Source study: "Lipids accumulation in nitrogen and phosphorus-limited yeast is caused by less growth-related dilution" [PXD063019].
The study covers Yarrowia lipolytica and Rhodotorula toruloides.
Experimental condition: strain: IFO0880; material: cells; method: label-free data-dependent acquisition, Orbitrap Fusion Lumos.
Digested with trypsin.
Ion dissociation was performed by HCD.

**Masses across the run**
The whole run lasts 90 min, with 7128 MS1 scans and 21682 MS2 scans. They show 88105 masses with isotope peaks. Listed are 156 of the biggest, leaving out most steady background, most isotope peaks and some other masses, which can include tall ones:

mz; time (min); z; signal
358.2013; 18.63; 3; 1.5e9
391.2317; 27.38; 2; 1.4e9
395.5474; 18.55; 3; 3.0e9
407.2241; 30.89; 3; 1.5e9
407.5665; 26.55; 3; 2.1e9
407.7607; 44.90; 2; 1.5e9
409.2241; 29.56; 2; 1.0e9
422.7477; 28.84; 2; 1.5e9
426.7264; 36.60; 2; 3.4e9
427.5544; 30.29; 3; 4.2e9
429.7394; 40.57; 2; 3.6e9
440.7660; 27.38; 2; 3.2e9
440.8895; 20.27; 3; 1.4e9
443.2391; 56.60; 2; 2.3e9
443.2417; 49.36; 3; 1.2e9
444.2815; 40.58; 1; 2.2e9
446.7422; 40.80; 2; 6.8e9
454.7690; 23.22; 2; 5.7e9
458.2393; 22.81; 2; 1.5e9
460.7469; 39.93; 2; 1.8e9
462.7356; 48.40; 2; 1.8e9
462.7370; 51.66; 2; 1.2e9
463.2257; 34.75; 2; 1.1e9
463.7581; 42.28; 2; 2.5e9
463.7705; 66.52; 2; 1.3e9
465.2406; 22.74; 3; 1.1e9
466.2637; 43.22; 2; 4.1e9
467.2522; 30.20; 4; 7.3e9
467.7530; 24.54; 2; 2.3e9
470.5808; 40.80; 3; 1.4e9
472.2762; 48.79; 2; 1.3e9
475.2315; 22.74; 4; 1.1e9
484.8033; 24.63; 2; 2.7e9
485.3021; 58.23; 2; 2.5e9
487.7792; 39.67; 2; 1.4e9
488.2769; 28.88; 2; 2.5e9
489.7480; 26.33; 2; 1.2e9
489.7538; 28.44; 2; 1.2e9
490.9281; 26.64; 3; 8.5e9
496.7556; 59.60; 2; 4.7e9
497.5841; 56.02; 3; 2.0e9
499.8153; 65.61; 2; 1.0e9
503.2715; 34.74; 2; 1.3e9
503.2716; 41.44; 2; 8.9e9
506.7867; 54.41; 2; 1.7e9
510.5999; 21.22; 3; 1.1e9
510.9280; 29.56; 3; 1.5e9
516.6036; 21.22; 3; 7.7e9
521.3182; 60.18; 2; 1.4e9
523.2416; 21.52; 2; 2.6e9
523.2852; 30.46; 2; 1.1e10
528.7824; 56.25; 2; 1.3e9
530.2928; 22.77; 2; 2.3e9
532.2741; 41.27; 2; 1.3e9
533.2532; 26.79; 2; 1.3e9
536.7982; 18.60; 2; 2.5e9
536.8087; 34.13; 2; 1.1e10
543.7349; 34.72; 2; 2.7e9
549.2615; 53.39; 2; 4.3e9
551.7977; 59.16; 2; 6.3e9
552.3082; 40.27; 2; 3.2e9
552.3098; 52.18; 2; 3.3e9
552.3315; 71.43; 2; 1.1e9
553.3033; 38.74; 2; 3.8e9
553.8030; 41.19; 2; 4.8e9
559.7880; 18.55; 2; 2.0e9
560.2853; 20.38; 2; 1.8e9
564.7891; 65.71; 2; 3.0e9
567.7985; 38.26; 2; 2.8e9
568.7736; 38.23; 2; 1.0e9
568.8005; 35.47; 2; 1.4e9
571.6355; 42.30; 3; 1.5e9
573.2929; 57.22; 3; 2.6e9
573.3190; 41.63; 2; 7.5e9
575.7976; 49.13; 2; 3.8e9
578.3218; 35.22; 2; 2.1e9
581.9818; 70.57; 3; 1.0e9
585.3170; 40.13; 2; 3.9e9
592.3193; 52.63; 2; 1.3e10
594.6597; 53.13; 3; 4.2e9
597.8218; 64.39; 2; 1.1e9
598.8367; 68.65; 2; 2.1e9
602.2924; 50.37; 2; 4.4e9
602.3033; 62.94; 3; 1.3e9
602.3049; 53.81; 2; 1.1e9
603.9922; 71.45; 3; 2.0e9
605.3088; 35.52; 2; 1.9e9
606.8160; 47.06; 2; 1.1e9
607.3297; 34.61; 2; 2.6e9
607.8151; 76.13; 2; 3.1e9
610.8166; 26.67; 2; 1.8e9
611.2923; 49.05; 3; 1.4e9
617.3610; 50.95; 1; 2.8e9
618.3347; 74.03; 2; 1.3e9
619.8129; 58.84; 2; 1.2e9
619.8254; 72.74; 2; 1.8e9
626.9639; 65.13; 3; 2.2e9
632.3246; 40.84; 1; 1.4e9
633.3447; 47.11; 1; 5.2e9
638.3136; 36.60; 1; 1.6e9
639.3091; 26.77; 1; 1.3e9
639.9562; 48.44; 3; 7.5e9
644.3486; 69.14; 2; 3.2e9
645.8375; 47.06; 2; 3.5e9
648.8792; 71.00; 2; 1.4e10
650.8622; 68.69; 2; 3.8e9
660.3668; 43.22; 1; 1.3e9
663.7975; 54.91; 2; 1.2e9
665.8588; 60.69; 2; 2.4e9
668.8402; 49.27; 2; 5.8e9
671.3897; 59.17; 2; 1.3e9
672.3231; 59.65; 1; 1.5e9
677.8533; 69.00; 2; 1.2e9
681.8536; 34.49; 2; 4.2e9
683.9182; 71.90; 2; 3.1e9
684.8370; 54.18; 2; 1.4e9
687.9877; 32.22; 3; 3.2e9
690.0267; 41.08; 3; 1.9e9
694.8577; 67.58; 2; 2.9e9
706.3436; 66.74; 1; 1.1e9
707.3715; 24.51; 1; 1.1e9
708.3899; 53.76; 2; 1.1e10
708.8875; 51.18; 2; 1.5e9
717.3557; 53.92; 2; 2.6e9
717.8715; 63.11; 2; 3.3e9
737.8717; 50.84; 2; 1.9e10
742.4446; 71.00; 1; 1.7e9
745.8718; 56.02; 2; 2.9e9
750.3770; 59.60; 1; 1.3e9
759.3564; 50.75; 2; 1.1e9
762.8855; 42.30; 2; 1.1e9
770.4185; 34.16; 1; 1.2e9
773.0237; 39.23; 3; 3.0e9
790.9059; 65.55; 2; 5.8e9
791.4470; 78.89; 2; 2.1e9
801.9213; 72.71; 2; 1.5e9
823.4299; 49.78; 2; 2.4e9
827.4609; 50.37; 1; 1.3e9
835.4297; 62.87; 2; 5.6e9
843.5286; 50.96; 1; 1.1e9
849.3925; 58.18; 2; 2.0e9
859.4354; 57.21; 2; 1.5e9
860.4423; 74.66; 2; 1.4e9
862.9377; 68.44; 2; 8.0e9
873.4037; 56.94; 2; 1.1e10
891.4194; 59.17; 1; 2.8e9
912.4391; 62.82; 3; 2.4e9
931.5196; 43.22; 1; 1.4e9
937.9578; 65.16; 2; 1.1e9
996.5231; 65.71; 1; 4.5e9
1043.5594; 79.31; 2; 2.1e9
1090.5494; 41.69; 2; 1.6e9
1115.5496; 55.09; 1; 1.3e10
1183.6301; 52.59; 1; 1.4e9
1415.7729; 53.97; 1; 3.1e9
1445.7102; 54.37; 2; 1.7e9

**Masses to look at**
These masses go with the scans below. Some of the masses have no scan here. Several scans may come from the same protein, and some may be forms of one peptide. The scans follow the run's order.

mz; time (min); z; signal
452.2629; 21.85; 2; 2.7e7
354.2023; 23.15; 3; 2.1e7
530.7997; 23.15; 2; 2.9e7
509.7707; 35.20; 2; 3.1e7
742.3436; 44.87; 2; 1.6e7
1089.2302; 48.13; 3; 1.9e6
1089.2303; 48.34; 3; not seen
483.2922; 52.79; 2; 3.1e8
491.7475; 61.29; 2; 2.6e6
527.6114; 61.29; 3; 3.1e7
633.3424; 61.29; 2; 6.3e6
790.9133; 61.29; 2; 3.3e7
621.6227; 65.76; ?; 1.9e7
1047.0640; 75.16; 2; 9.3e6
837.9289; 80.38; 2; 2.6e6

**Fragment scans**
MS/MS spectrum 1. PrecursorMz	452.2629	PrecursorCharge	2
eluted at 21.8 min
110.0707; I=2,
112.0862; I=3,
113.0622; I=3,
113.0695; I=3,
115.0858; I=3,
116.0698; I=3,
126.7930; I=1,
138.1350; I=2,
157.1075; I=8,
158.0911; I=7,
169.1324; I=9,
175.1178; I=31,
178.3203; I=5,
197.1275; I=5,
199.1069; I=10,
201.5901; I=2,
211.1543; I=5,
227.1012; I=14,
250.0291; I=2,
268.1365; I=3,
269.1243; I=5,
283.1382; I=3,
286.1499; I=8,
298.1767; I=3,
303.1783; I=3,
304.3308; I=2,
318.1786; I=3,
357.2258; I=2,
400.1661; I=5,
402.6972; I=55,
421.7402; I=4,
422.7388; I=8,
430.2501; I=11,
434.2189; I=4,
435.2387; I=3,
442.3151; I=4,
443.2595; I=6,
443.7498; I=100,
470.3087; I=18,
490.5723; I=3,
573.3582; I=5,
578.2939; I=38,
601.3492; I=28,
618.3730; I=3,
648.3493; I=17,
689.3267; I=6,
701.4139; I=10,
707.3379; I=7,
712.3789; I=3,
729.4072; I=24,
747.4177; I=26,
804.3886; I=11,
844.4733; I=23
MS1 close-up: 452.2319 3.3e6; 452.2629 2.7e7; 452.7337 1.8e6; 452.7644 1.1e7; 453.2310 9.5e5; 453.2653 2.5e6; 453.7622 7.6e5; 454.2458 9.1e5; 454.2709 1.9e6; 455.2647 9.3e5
Putative IDs:
- RVTIMQR, probability 99%
Protein: Histone H3-like centromeric protein CSE4 (Rt10032_c03g1682, A0A511KCG7)
Fragment ions: 112.0862 -> Imm-R-NH3, 157.1075 -> y1-H2O, 158.0911 -> y1-NH3, 175.1178 -> y1, 286.1499 -> y2-NH3, 303.1783 -> y2, 357.2258 -> b3, 434.2189 -> y3, 442.3151 -> a4, 443.2595 -> p-H2O(2+), 443.7498 -> p-NH3(2+), 470.3087 -> b4, 573.3582 -> a5, 601.3492 -> b5, 648.3493 -> y5, 701.4139 -> a6, 712.3789 -> b6-NH3, 729.4072 -> b6, 747.4177 -> y6
Probably mixed in: VPEPYNGK, 2+, precursor 452.23. Ions: 197.1275 -> b2, 318.1786 -> y3, 578.2939 -> y5, 707.3379 -> y6, 804.3886 -> y7

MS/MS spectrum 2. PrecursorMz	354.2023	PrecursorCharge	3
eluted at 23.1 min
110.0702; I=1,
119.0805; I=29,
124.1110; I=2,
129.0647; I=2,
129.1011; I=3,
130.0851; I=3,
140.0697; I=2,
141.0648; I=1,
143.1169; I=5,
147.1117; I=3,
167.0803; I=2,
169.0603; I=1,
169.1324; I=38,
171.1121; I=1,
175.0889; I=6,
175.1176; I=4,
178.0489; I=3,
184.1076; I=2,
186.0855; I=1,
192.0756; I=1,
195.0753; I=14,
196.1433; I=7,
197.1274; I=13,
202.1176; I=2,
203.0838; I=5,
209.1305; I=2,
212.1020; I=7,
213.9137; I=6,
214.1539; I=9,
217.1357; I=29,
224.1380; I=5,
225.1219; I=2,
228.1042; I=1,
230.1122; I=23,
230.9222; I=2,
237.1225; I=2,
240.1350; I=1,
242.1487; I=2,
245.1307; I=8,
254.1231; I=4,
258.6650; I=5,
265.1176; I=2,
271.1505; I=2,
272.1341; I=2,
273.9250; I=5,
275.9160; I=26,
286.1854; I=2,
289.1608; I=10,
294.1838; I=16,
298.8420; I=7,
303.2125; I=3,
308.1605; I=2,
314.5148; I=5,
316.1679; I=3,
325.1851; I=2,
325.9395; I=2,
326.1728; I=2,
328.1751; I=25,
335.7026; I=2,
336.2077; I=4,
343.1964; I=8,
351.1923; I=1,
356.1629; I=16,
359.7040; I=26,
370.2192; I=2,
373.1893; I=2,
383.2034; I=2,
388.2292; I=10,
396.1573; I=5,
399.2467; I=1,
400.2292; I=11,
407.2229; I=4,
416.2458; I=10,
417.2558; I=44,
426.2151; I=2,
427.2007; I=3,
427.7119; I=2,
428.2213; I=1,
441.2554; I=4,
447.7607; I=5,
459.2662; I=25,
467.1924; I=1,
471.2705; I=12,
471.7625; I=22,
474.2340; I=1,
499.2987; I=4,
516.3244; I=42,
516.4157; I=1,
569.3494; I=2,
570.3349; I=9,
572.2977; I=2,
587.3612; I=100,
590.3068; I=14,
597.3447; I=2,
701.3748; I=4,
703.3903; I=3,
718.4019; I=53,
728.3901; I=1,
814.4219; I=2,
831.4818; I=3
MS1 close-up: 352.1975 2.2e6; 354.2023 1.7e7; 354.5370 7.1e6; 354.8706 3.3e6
Putative IDs:
- TQLMAVNRK, probability 99%
Protein: Uncharacterized protein (AAT19DRAFT_15970, A0A2T0A5C8)
Fragment ions: 129.1011 -> y1-H2O, 130.0851 -> y1-NH3, 143.1169 -> internal-AV-CO, 147.1117 -> y1, 171.1121 -> internal-AV, 175.0889 -> internal-MA-CO, 202.1176 -> a2, 203.0838 -> internal-MA, 209.1305 -> y3(2+), 212.1020 -> b2-H2O, 214.1539 -> internal-QL-CO, 217.1357 -> internal-LM-CO, 230.1122 -> b2, 242.1487 -> internal-QL, 245.1307 -> internal-LM, 258.6650 -> y4(2+), 271.1505 -> internal-NR, 286.1854 -> y2-NH3, 294.1838 -> y5(2+), 303.2125 -> y2, 316.1679 -> internal-LMA, 325.1851 -> b3-H2O, 326.1728 -> b3-NH3, 343.1964 -> b3, 351.1923 -> y6-NH3(2+), 359.7040 -> y6(2+), 370.2192 -> internal-VNR, 373.1893 -> internal-QLM, 399.2467 -> y3-H2O, 400.2292 -> y3-NH3, 416.2458 -> y7(2+), 417.2558 -> y3, 441.2554 -> internal-AVNR, 471.7625 -> y8-NH3(2+), 474.2340 -> b4, 499.2987 -> y4-NH3, 516.3244 -> y4, 570.3349 -> y5-NH3, 587.3612 -> y5, 701.3748 -> y6-NH3, 718.4019 -> y6, 831.4818 -> y7

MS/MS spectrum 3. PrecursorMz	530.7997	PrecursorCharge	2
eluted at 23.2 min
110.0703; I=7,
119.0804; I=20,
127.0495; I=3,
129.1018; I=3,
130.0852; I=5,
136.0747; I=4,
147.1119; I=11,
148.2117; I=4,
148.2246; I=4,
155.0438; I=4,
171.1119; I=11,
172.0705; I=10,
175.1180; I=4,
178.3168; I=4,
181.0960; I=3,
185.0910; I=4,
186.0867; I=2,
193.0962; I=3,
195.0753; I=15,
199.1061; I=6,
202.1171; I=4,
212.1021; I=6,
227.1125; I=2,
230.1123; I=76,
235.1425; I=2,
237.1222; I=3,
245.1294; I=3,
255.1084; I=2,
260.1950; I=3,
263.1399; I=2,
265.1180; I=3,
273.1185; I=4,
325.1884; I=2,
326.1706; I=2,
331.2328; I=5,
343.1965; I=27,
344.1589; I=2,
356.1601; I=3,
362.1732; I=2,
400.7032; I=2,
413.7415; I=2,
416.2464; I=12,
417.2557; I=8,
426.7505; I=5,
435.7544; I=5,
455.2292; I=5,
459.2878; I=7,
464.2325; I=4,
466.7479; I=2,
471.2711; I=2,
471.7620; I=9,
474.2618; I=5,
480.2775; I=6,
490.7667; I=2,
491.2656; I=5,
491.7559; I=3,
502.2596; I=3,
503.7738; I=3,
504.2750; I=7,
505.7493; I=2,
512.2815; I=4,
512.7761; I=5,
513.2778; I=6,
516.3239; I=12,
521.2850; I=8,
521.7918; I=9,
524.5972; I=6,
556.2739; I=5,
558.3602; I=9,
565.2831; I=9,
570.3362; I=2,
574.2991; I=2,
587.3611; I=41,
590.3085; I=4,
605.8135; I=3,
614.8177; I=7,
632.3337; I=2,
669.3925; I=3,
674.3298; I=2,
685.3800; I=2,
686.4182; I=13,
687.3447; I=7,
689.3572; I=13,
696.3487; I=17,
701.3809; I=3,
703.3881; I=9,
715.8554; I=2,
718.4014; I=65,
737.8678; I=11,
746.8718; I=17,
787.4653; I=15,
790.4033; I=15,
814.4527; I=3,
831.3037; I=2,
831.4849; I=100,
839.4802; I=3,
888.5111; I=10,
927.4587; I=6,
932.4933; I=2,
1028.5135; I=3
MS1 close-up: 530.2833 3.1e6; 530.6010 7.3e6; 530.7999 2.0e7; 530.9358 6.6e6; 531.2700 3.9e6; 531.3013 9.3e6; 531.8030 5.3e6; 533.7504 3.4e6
Same neutral mass as scan 2, in a different charge state and at about the same time. Recurring here: that scan's b3, y1, y3, y4, y5, y6, y7 and y7(2+).
Putative IDs:
- TQLMAVNRK, probability 99%
Protein: Uncharacterized protein (AAT19DRAFT_15970, A0A2T0A5C8)
Fragment ions: 129.1018 -> y1-H2O, 130.0852 -> y1-NH3, 147.1119 -> y1, 171.1119 -> internal-AV, 202.1171 -> a2, 212.1021 -> b2-H2O, 230.1123 -> b2, 245.1294 -> internal-LM, 325.1884 -> b3-H2O, 326.1706 -> b3-NH3, 343.1965 -> b3, 416.2464 -> y7(2+), 417.2557 -> y3, 471.7620 -> y8-NH3(2+), 480.2775 -> y8(2+), 516.3239 -> y4, 521.7918 -> p-H2O(2+), 570.3362 -> y5-NH3, 587.3611 -> y5, 701.3809 -> y6-NH3, 718.4014 -> y6, 814.4527 -> y7-NH3, 831.4849 -> y7
Probably mixed in: GNTTQVQAIK, 2+, precursor 530.29. Ions: 172.0705 -> b2, 260.1950 -> y2, 273.1185 -> b3, 331.2328 -> y3, 459.2878 -> y4, 558.3602 -> y5, 686.4182 -> y6, 787.4653 -> y7, 888.5111 -> y8

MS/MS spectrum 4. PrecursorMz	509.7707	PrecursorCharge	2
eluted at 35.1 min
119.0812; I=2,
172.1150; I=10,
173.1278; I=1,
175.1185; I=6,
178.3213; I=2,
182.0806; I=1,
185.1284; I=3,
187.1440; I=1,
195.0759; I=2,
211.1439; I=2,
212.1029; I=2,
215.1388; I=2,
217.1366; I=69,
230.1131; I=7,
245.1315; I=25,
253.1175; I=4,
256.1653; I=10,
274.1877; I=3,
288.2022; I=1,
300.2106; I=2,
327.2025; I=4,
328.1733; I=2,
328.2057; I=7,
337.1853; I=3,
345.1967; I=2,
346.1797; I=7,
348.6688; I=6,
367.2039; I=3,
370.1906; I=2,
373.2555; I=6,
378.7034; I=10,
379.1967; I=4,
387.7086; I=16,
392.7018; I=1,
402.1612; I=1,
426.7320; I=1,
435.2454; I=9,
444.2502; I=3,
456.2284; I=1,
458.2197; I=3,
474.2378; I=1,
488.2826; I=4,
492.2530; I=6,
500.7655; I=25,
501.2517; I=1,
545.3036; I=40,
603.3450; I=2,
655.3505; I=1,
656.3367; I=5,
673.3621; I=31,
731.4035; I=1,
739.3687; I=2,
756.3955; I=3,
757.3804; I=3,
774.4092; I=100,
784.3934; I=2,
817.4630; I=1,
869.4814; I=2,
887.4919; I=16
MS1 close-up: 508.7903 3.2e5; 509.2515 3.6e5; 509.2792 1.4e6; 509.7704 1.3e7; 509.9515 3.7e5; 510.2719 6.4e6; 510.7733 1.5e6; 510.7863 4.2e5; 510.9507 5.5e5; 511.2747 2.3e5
Putative IDs:
- MLTQGDVVR, probability 99%
Protein: Uncharacterized protein (AAT19DRAFT_15970, A0A2T0A5C8)
Fragment ions: 175.1185 -> y1, 187.1440 -> internal-LT-CO, 212.1029 -> internal-TQ-H2O, 215.1388 -> internal-LT, 217.1366 -> a2, 230.1131 -> internal-TQ, 245.1315 -> b2, 274.1877 -> y2, 337.1853 -> y6(2+), 346.1797 -> b3, 373.2555 -> y3, 378.7034 -> y7-H2O(2+), 379.1967 -> y7-NH3(2+), 387.7086 -> y7(2+), 402.1612 -> internal-TQGD, 435.2454 -> y8-H2O(2+), 444.2502 -> y8(2+), 456.2284 -> b4-H2O, 474.2378 -> b4, 488.2826 -> y4, 500.7655 -> p-H2O(2+), 545.3036 -> y5, 655.3505 -> y6-H2O, 656.3367 -> y6-NH3, 673.3621 -> y6, 756.3955 -> y7-H2O, 757.3804 -> y7-NH3, 774.4092 -> y7, 869.4814 -> y8-H2O, 887.4919 -> y8

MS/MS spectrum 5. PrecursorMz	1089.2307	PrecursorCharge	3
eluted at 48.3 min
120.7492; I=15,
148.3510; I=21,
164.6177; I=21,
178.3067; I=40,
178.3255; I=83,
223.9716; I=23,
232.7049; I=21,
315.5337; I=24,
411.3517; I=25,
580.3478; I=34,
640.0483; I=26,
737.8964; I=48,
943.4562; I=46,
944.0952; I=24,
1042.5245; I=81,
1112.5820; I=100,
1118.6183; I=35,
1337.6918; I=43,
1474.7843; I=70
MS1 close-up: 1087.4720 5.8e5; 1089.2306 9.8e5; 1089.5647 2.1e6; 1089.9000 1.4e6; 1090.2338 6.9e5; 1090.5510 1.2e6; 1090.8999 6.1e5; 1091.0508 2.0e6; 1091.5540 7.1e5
Putative IDs:
- RTQAQVGSDVPPTPSAQAPATSPSSAPVPPAAPK, probability 60%
- another sequence or form, probability 40%
Protein: BY PROTMAP: gi|342319120|gb|EGU11071.1| PH domain-containing protein [Rhodotorula glutinis ATCC 204091] (FGENESH: predicted gene_3.80, A0A0K3CA95), if the peptide is right
Fragment ions: 580.3478 -> y6, 737.8964 -> y16(2+), 943.4562 -> b9, 1042.5245 -> b10, 1112.5820 -> y24(2+), 1118.6183 -> y12, 1474.7843 -> y16

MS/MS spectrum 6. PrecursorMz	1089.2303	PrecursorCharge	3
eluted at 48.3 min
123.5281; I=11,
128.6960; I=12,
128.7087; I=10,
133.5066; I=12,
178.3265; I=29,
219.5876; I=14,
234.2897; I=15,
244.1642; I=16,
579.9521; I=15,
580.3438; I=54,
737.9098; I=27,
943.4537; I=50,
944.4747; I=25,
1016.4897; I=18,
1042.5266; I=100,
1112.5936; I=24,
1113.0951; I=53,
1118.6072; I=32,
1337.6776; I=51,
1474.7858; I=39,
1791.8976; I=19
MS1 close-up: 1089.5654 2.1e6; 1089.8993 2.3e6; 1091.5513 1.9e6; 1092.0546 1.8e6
Putative IDs:
- RTQAQVGSDVPPTPSAQAPATSPSSAPVPPAAPK, probability 60%
- another sequence or form, probability 40%
Protein: BY PROTMAP: gi|342319120|gb|EGU11071.1| PH domain-containing protein [Rhodotorula glutinis ATCC 204091] (FGENESH: predicted gene_3.80, A0A0K3CA95), if the peptide is right
Fragment ions: 244.1642 -> y2, 580.3438 -> y6, 737.9098 -> y16(2+), 943.4537 -> b9, 1042.5266 -> b10, 1112.5936 -> y24(2+), 1113.0951 -> y24(2+)+i, 1118.6072 -> y12, 1337.6776 -> b13, 1474.7858 -> y16, 1791.8976 -> b18

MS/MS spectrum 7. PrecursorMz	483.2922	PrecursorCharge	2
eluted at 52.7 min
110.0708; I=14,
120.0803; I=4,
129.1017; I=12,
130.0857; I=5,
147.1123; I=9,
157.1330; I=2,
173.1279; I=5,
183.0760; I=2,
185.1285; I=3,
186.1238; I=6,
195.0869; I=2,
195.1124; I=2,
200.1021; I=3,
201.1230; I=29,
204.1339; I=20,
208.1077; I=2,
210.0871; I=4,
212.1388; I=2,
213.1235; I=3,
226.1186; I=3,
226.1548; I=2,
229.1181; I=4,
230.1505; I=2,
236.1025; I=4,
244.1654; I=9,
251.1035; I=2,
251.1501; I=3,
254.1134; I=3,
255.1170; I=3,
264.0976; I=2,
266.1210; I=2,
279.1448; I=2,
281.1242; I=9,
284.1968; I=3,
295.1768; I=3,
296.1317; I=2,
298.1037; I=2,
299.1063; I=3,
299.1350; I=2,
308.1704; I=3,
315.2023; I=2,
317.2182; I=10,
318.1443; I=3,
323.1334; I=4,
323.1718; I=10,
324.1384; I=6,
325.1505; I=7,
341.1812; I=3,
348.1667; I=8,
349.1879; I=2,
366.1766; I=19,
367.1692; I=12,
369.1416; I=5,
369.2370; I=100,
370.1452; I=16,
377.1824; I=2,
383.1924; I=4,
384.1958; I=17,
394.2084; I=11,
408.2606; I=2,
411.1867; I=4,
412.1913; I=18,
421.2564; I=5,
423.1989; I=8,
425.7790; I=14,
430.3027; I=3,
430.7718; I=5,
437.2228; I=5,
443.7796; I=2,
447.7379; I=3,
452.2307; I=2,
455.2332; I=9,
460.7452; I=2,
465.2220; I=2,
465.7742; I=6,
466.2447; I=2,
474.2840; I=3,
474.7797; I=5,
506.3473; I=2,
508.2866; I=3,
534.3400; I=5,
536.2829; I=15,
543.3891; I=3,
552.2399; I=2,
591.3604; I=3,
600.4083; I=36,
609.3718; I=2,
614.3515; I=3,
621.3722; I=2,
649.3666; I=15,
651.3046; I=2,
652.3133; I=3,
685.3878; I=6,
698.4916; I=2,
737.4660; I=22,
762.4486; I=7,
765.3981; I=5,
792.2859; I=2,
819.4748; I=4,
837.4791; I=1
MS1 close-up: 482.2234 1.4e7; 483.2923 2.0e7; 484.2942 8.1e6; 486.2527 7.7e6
Putative IDs:
- DIHGLILGK, probability 99%
Protein: RHTO0S06e01838g1_1 (RHTO0S_06e01838g, A0A061AW73)
Fragment ions: 110.0708 -> Imm-H, 129.1017 -> y1-H2O, 130.0857 -> y1-NH3, 147.1123 -> y1, 186.1238 -> y2-H2O, 195.0869 -> internal-HG, 201.1230 -> a2, 204.1339 -> y2, 229.1181 -> b2, 251.1501 -> internal-IH, 284.1968 -> internal-GLI, 308.1704 -> internal-IHG, 317.2182 -> y3, 348.1667 -> b3-H2O, 366.1766 -> b3, 369.2370 -> y7(2+), 421.2564 -> internal-IHGL, 423.1989 -> b4, 425.7790 -> y8(2+), 430.3027 -> y4, 474.2840 -> p-H2O(2+), 474.7797 -> p-NH3(2+), 508.2866 -> a5, 536.2829 -> b5, 543.3891 -> y5, 600.4083 -> y6, 621.3722 -> a6, 649.3666 -> b6, 737.4660 -> y7, 762.4486 -> b7, 819.4748 -> b8

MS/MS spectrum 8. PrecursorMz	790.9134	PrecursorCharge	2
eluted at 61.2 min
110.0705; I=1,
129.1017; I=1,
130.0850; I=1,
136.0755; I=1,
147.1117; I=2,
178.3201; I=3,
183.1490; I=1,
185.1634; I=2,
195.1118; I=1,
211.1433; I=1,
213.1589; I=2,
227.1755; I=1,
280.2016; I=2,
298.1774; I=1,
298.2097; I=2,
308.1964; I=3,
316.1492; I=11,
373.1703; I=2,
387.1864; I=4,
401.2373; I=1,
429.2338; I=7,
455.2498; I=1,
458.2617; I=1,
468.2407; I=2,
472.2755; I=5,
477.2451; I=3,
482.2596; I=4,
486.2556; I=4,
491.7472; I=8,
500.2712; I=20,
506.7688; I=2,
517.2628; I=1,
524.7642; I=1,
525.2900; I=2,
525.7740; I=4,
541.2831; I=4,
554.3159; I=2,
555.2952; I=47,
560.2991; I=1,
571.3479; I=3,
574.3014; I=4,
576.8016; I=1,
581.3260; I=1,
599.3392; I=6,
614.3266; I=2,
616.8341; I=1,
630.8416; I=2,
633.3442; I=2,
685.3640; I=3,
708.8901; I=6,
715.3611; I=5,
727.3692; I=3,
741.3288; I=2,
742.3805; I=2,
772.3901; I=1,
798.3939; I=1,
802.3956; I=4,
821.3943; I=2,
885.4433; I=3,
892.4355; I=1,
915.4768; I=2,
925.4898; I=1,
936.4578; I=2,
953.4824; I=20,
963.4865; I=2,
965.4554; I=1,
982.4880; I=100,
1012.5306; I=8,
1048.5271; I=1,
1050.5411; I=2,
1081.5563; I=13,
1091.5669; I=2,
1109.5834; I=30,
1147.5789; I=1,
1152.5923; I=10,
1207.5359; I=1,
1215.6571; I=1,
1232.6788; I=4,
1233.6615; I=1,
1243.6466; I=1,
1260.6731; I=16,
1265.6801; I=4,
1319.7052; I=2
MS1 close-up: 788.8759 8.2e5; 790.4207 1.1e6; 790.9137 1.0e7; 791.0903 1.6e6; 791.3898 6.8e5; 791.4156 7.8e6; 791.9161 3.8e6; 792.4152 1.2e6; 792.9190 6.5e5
Putative IDs:
- SDILAVPSAAMHGVGR, probability 99%
Protein: BY PROTMAP: gi|342319120|gb|EGU11071.1| PH domain-containing protein [Rhodotorula glutinis ATCC 204091] (FGENESH: predicted gene_3.80, A0A0K3CA95)
Fragment ions: 110.0705 -> Imm-H, 227.1755 -> internal-IL, 298.2097 -> internal-ILA, 316.1492 -> b3, 401.2373 -> a4, 429.2338 -> b4, 472.2755 -> a5, 482.2596 -> b5-H2O, 491.7472 -> y10(2+), 500.2712 -> b5, 525.2900 -> y5, 541.2831 -> y11(2+), 571.3479 -> a6, 576.8016 -> y12(2+), 581.3260 -> b6-H2O, 599.3392 -> b6, 633.3442 -> y13(2+), 727.3692 -> y7, 798.3939 -> y8, 885.4433 -> y9, 925.4898 -> b10, 965.4554 -> y10-NH3, 982.4880 -> y10, 1081.5563 -> y11, 1152.5923 -> y12, 1265.6801 -> y13
Probably mixed in: LVYTHAGPNPPIPPLSPEAEAAK, 3+, precursor 790.42. Ions: 147.1117 -> y1, 213.1589 -> b2, 614.3266 -> b5, 685.3640 -> b6, 715.3611 -> y7, 802.3956 -> y8, 915.4768 -> y9, 953.4824 -> b9, 1012.5306 -> y10, 1050.5411 -> b10, 1109.5834 -> y11, 1260.6731 -> b12

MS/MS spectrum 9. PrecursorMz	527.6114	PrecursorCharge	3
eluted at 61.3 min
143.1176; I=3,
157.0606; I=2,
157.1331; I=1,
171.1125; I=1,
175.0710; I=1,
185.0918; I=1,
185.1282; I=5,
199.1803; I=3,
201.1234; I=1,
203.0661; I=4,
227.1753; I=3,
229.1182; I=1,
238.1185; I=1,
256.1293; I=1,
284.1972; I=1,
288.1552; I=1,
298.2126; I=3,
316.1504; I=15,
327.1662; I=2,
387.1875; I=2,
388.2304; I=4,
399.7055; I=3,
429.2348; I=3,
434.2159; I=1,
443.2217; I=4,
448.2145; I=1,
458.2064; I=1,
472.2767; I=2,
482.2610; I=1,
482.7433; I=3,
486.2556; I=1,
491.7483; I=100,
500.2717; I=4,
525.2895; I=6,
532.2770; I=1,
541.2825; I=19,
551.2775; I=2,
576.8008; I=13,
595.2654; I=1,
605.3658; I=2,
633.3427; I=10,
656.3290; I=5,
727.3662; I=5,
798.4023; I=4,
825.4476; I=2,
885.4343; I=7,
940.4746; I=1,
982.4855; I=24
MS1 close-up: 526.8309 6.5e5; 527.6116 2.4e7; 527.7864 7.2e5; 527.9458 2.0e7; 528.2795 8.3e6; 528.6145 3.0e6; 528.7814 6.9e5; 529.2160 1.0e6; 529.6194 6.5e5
Same neutral mass as scan 8, at another charge and at about the same time. Shared peaks include that scan's y7, y8, y9, y10, y10(2+), y11(2+), y12(2+) and y13(2+).
Putative IDs:
- SDILAVPSAAMHGVGR, probability 99%
Protein: BY PROTMAP: gi|342319120|gb|EGU11071.1| PH domain-containing protein [Rhodotorula glutinis ATCC 204091] (FGENESH: predicted gene_3.80, A0A0K3CA95)
Fragment ions: 143.1176 -> internal-AV-CO, 157.1331 -> internal-LA-CO, 171.1125 -> internal-AV, 175.0710 -> a2, 185.0918 -> internal-PS, 185.1282 -> internal-LA, 199.1803 -> internal-IL-CO, 201.1234 -> internal-DI-CO, 203.0661 -> b2, 227.1753 -> internal-IL, 229.1182 -> internal-DI, 238.1185 -> internal-PSA-H2O, 256.1293 -> internal-PSA, 284.1972 -> internal-LAV, 288.1552 -> a3, 298.2126 -> internal-ILA, 316.1504 -> b3, 327.1662 -> internal-PSAA, 388.2304 -> y4, 399.7055 -> y8(2+), 429.2348 -> b4, 434.2159 -> y9-H2O(2+), 443.2217 -> y9(2+), 458.2064 -> internal-PSAAM, 472.2767 -> a5, 482.2610 -> b5-H2O, 482.7433 -> y10-H2O(2+), 491.7483 -> y10(2+), 500.2717 -> b5, 525.2895 -> y5, 532.2770 -> y11-H2O(2+), 541.2825 -> y11(2+), 576.8008 -> y12(2+), 595.2654 -> internal-PSAAMH, 633.3427 -> y13(2+), 656.3290 -> y6, 727.3662 -> y7, 798.4023 -> y8, 885.4343 -> y9, 982.4855 -> y10

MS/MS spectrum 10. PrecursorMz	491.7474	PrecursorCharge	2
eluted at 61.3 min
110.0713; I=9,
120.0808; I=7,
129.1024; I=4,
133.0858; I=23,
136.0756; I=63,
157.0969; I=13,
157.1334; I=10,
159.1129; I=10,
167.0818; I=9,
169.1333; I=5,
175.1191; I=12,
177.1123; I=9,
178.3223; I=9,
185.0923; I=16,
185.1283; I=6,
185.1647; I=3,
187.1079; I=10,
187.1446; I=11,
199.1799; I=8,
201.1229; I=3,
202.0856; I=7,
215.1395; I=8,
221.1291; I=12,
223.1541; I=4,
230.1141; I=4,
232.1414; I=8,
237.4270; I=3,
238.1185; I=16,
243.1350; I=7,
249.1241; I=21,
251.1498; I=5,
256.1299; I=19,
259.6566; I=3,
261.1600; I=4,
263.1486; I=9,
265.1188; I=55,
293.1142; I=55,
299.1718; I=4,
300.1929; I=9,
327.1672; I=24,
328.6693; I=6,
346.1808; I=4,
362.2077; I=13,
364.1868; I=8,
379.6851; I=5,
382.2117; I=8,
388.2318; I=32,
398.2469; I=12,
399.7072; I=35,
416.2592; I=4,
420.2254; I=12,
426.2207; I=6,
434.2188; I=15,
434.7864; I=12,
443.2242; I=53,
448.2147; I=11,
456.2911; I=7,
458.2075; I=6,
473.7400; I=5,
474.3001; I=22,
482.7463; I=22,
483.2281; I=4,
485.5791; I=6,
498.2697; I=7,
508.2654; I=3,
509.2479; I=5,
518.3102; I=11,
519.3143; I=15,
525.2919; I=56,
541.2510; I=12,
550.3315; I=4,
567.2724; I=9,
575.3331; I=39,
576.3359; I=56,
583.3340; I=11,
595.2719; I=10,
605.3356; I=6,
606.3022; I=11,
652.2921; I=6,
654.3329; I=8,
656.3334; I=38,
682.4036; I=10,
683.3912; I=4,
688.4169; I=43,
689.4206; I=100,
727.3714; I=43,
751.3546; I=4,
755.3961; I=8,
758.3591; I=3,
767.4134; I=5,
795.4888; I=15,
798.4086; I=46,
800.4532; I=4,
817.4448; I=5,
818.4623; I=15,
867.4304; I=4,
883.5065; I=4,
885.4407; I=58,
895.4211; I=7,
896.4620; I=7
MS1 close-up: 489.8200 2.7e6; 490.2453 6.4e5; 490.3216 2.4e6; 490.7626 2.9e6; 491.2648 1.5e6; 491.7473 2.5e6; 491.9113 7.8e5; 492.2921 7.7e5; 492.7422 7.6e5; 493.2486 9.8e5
Relative to scan 8, the neutral mass is about 598.33 Da lighter. The peaks in common include scan 8's y5, y7, y8 and y9. Moved by the same mass: scan 8's b10 to 327.1672 (b4 here).
Putative IDs:
- PSAAMHGVGR, probability 99%
Protein: BY PROTMAP: gi|342319120|gb|EGU11071.1| PH domain-containing protein [Rhodotorula glutinis ATCC 204091] (FGENESH: predicted gene_3.80, A0A0K3CA95)
Fragment ions: 110.0713 -> Imm-H, 157.0969 -> a2, 167.0818 -> b2-H2O, 175.1191 -> y1, 185.0923 -> b2, 230.1141 -> internal-SAA, 232.1414 -> y2, 238.1185 -> b3-H2O, 256.1299 -> b3, 263.1486 -> y5(2+), 299.1718 -> a4, 327.1672 -> b4, 328.6693 -> y6(2+), 364.1868 -> y7(2+), 388.2318 -> y4, 399.7072 -> y8(2+), 434.2188 -> y9-H2O(2+), 443.2242 -> y9(2+), 458.2075 -> b5, 482.7463 -> p-H2O(2+), 508.2654 -> y5-NH3, 525.2919 -> y5, 567.2724 -> a6, 595.2719 -> b6, 652.2921 -> b7, 656.3334 -> y6, 727.3714 -> y7, 751.3546 -> b8, 798.4086 -> y8, 867.4304 -> y9-H2O, 885.4407 -> y9

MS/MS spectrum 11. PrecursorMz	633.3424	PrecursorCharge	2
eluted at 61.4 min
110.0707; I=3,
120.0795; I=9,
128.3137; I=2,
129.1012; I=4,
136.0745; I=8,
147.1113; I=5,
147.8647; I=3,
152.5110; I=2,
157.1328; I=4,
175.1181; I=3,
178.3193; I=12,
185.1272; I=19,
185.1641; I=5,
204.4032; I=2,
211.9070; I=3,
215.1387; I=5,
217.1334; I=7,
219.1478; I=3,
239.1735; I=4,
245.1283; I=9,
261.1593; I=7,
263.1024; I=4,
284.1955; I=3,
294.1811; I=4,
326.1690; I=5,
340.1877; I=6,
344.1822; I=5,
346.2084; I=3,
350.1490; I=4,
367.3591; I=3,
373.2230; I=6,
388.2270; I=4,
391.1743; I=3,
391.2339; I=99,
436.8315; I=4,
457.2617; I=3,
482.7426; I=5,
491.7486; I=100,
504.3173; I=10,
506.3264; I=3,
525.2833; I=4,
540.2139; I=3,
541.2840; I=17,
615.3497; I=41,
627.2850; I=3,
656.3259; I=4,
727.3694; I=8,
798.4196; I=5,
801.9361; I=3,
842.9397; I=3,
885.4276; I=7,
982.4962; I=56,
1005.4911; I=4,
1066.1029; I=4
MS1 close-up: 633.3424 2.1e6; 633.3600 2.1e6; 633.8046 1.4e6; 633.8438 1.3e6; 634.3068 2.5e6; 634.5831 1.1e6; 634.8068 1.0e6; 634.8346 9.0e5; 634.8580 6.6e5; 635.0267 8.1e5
Compared with scan 10, this peptide measures about 283.19 Da heavier. The peaks in common include scan 10's y1, y4, y5, y6, y7, y8 and y9.
Putative IDs:
- LAVPSAAMHGVGR, probability 99%
Protein: BY PROTMAP: gi|342319120|gb|EGU11071.1| PH domain-containing protein [Rhodotorula glutinis ATCC 204091] (FGENESH: predicted gene_3.80, A0A0K3CA95)
Fragment ions: 110.0707 -> Imm-H, 157.1328 -> a2, 175.1181 -> y1, 185.1272 -> b2, 284.1955 -> b3, 388.2270 -> y4, 482.7426 -> y10-H2O(2+), 491.7486 -> y10(2+), 525.2833 -> y5, 541.2840 -> y11(2+), 656.3259 -> y6, 727.3694 -> y7, 798.4196 -> y8, 885.4276 -> y9, 982.4962 -> y10

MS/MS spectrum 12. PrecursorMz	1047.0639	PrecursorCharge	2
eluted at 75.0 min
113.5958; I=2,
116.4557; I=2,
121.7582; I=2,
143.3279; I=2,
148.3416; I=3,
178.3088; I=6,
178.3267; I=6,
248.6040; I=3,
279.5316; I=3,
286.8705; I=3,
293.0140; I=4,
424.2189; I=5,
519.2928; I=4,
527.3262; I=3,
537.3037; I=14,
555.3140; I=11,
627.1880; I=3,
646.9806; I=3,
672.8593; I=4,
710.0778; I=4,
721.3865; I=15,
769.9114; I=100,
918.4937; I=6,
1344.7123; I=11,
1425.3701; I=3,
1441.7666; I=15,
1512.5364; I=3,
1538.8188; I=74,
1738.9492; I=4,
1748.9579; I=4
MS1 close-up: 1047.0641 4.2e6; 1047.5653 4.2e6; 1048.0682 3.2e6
Putative IDs:
- LGSPSLPPPGSSVVSVAGSLER, probability 60%
- another sequence or form, probability 40%
Protein: BY PROTMAP: gi|342319120|gb|EGU11071.1| PH domain-containing protein [Rhodotorula glutinis ATCC 204091] (FGENESH: predicted gene_3.80, A0A0K3CA95), if the peptide is right
Fragment ions: 424.2189 -> b5-H2O, 537.3037 -> b6-H2O, 555.3140 -> b6, 672.8593 -> y14(2+), 721.3865 -> y15(2+), 769.9114 -> y16(2+), 918.4937 -> y19(2+), 1344.7123 -> y14, 1441.7666 -> y15, 1538.8188 -> y16, 1738.9492 -> y18

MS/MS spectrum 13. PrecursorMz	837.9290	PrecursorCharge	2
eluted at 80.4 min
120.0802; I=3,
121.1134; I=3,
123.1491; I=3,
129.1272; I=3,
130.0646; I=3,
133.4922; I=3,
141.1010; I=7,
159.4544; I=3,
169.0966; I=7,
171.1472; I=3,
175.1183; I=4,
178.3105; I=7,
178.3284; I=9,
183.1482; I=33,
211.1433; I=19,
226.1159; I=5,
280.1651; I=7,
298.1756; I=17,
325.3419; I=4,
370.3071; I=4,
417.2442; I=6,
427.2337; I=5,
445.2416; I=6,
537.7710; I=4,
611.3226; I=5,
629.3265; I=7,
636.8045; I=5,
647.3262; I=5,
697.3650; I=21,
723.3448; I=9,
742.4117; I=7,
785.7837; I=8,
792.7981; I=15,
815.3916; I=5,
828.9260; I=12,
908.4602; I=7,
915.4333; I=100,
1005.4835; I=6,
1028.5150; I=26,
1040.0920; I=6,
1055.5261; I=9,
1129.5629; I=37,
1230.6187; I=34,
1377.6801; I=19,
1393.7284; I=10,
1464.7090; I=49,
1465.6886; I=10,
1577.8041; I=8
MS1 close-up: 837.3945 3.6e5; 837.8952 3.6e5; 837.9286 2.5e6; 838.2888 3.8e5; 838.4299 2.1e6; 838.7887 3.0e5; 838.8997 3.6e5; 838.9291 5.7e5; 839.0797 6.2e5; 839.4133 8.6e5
Putative IDs:
- PLSFTTLPNC[Nethylmaleimide]TLSR, probability 99%
Protein: RNA helicase (Rt10032_c01g0117, A0A511K6Y0)
Fragment ions: 120.0802 -> Imm-F, 175.1183 -> y1, 183.1482 -> a2, 211.1433 -> b2, 280.1651 -> b3-H2O, 298.1756 -> b3, 427.2337 -> b4-H2O, 445.2416 -> b4, 629.3265 -> b6-H2O, 742.4117 -> b7-H2O, 828.9260 -> p-H2O(2+), 915.4333 -> y7, 1028.5150 -> y8, 1129.5629 -> y9, 1230.6187 -> y10, 1377.6801 -> y11, 1464.7090 -> y12, 1577.8041 -> y13

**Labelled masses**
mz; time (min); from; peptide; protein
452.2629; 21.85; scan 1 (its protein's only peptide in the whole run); RVTIMQR; Histone H3-like centromeric protein CSE4 (A0A511KCG7) (rests on one peptide)
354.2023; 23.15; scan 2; TQLMAVNRK; Uncharacterized protein (A0A2T0A5C8)
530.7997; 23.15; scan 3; TQLMAVNRK; Uncharacterized protein (A0A2T0A5C8)
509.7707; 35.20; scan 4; MLTQGDVVR; Uncharacterized protein (A0A2T0A5C8)
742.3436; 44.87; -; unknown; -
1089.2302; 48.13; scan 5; RTQAQVGSDVPPTPSAQAPATSPSSAPVPPAAPK (uncertain); BY PROTMAP: gi|342319120|gb|EGU11071.1| PH domain-containing protein [Rhodotorula glutinis ATCC 204091] (A0A0K3CA95), if the peptide is right
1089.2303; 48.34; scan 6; RTQAQVGSDVPPTPSAQAPATSPSSAPVPPAAPK (uncertain); BY PROTMAP: gi|342319120|gb|EGU11071.1| PH domain-containing protein [Rhodotorula glutinis ATCC 204091] (A0A0K3CA95), if the peptide is right
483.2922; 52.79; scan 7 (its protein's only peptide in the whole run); DIHGLILGK; RHTO0S06e01838g1_1 (A0A061AW73) (rests on one peptide)
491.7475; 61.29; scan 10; PSAAMHGVGR; BY PROTMAP: gi|342319120|gb|EGU11071.1| PH domain-containing protein [Rhodotorula glutinis ATCC 204091] (A0A0K3CA95)
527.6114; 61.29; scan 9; SDILAVPSAAMHGVGR; BY PROTMAP: gi|342319120|gb|EGU11071.1| PH domain-containing protein [Rhodotorula glutinis ATCC 204091] (A0A0K3CA95)
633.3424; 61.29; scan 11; LAVPSAAMHGVGR; BY PROTMAP: gi|342319120|gb|EGU11071.1| PH domain-containing protein [Rhodotorula glutinis ATCC 204091] (A0A0K3CA95)
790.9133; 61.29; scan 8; SDILAVPSAAMHGVGR; BY PROTMAP: gi|342319120|gb|EGU11071.1| PH domain-containing protein [Rhodotorula glutinis ATCC 204091] (A0A0K3CA95)
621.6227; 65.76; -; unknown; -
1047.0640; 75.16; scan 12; LGSPSLPPPGSSVVSVAGSLER (uncertain); BY PROTMAP: gi|342319120|gb|EGU11071.1| PH domain-containing protein [Rhodotorula glutinis ATCC 204091] (A0A0K3CA95), if the peptide is right
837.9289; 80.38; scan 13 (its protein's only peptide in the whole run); PLSFTTLPNC[Nethylmaleimide]TLSR; RNA helicase (A0A511K6Y0) (rests on one peptide)

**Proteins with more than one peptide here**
- Scans 2, 3 and 4: 2 peptides of Uncharacterized protein (AAT19DRAFT_15970, A0A2T0A5C8). These scans cover residues 1-9 and 77-85 of its 265 residues.
- Scans 8, 9, 10 and 11: 3 peptides of BY PROTMAP: gi|342319120|gb|EGU11071.1| PH domain-containing protein [Rhodotorula glutinis ATCC 204091] (FGENESH: predicted gene_3.80, A0A0K3CA95). These scans cover residues 465-480 of its 1185 residues. Scans 5, 6 and 12 may belong here too.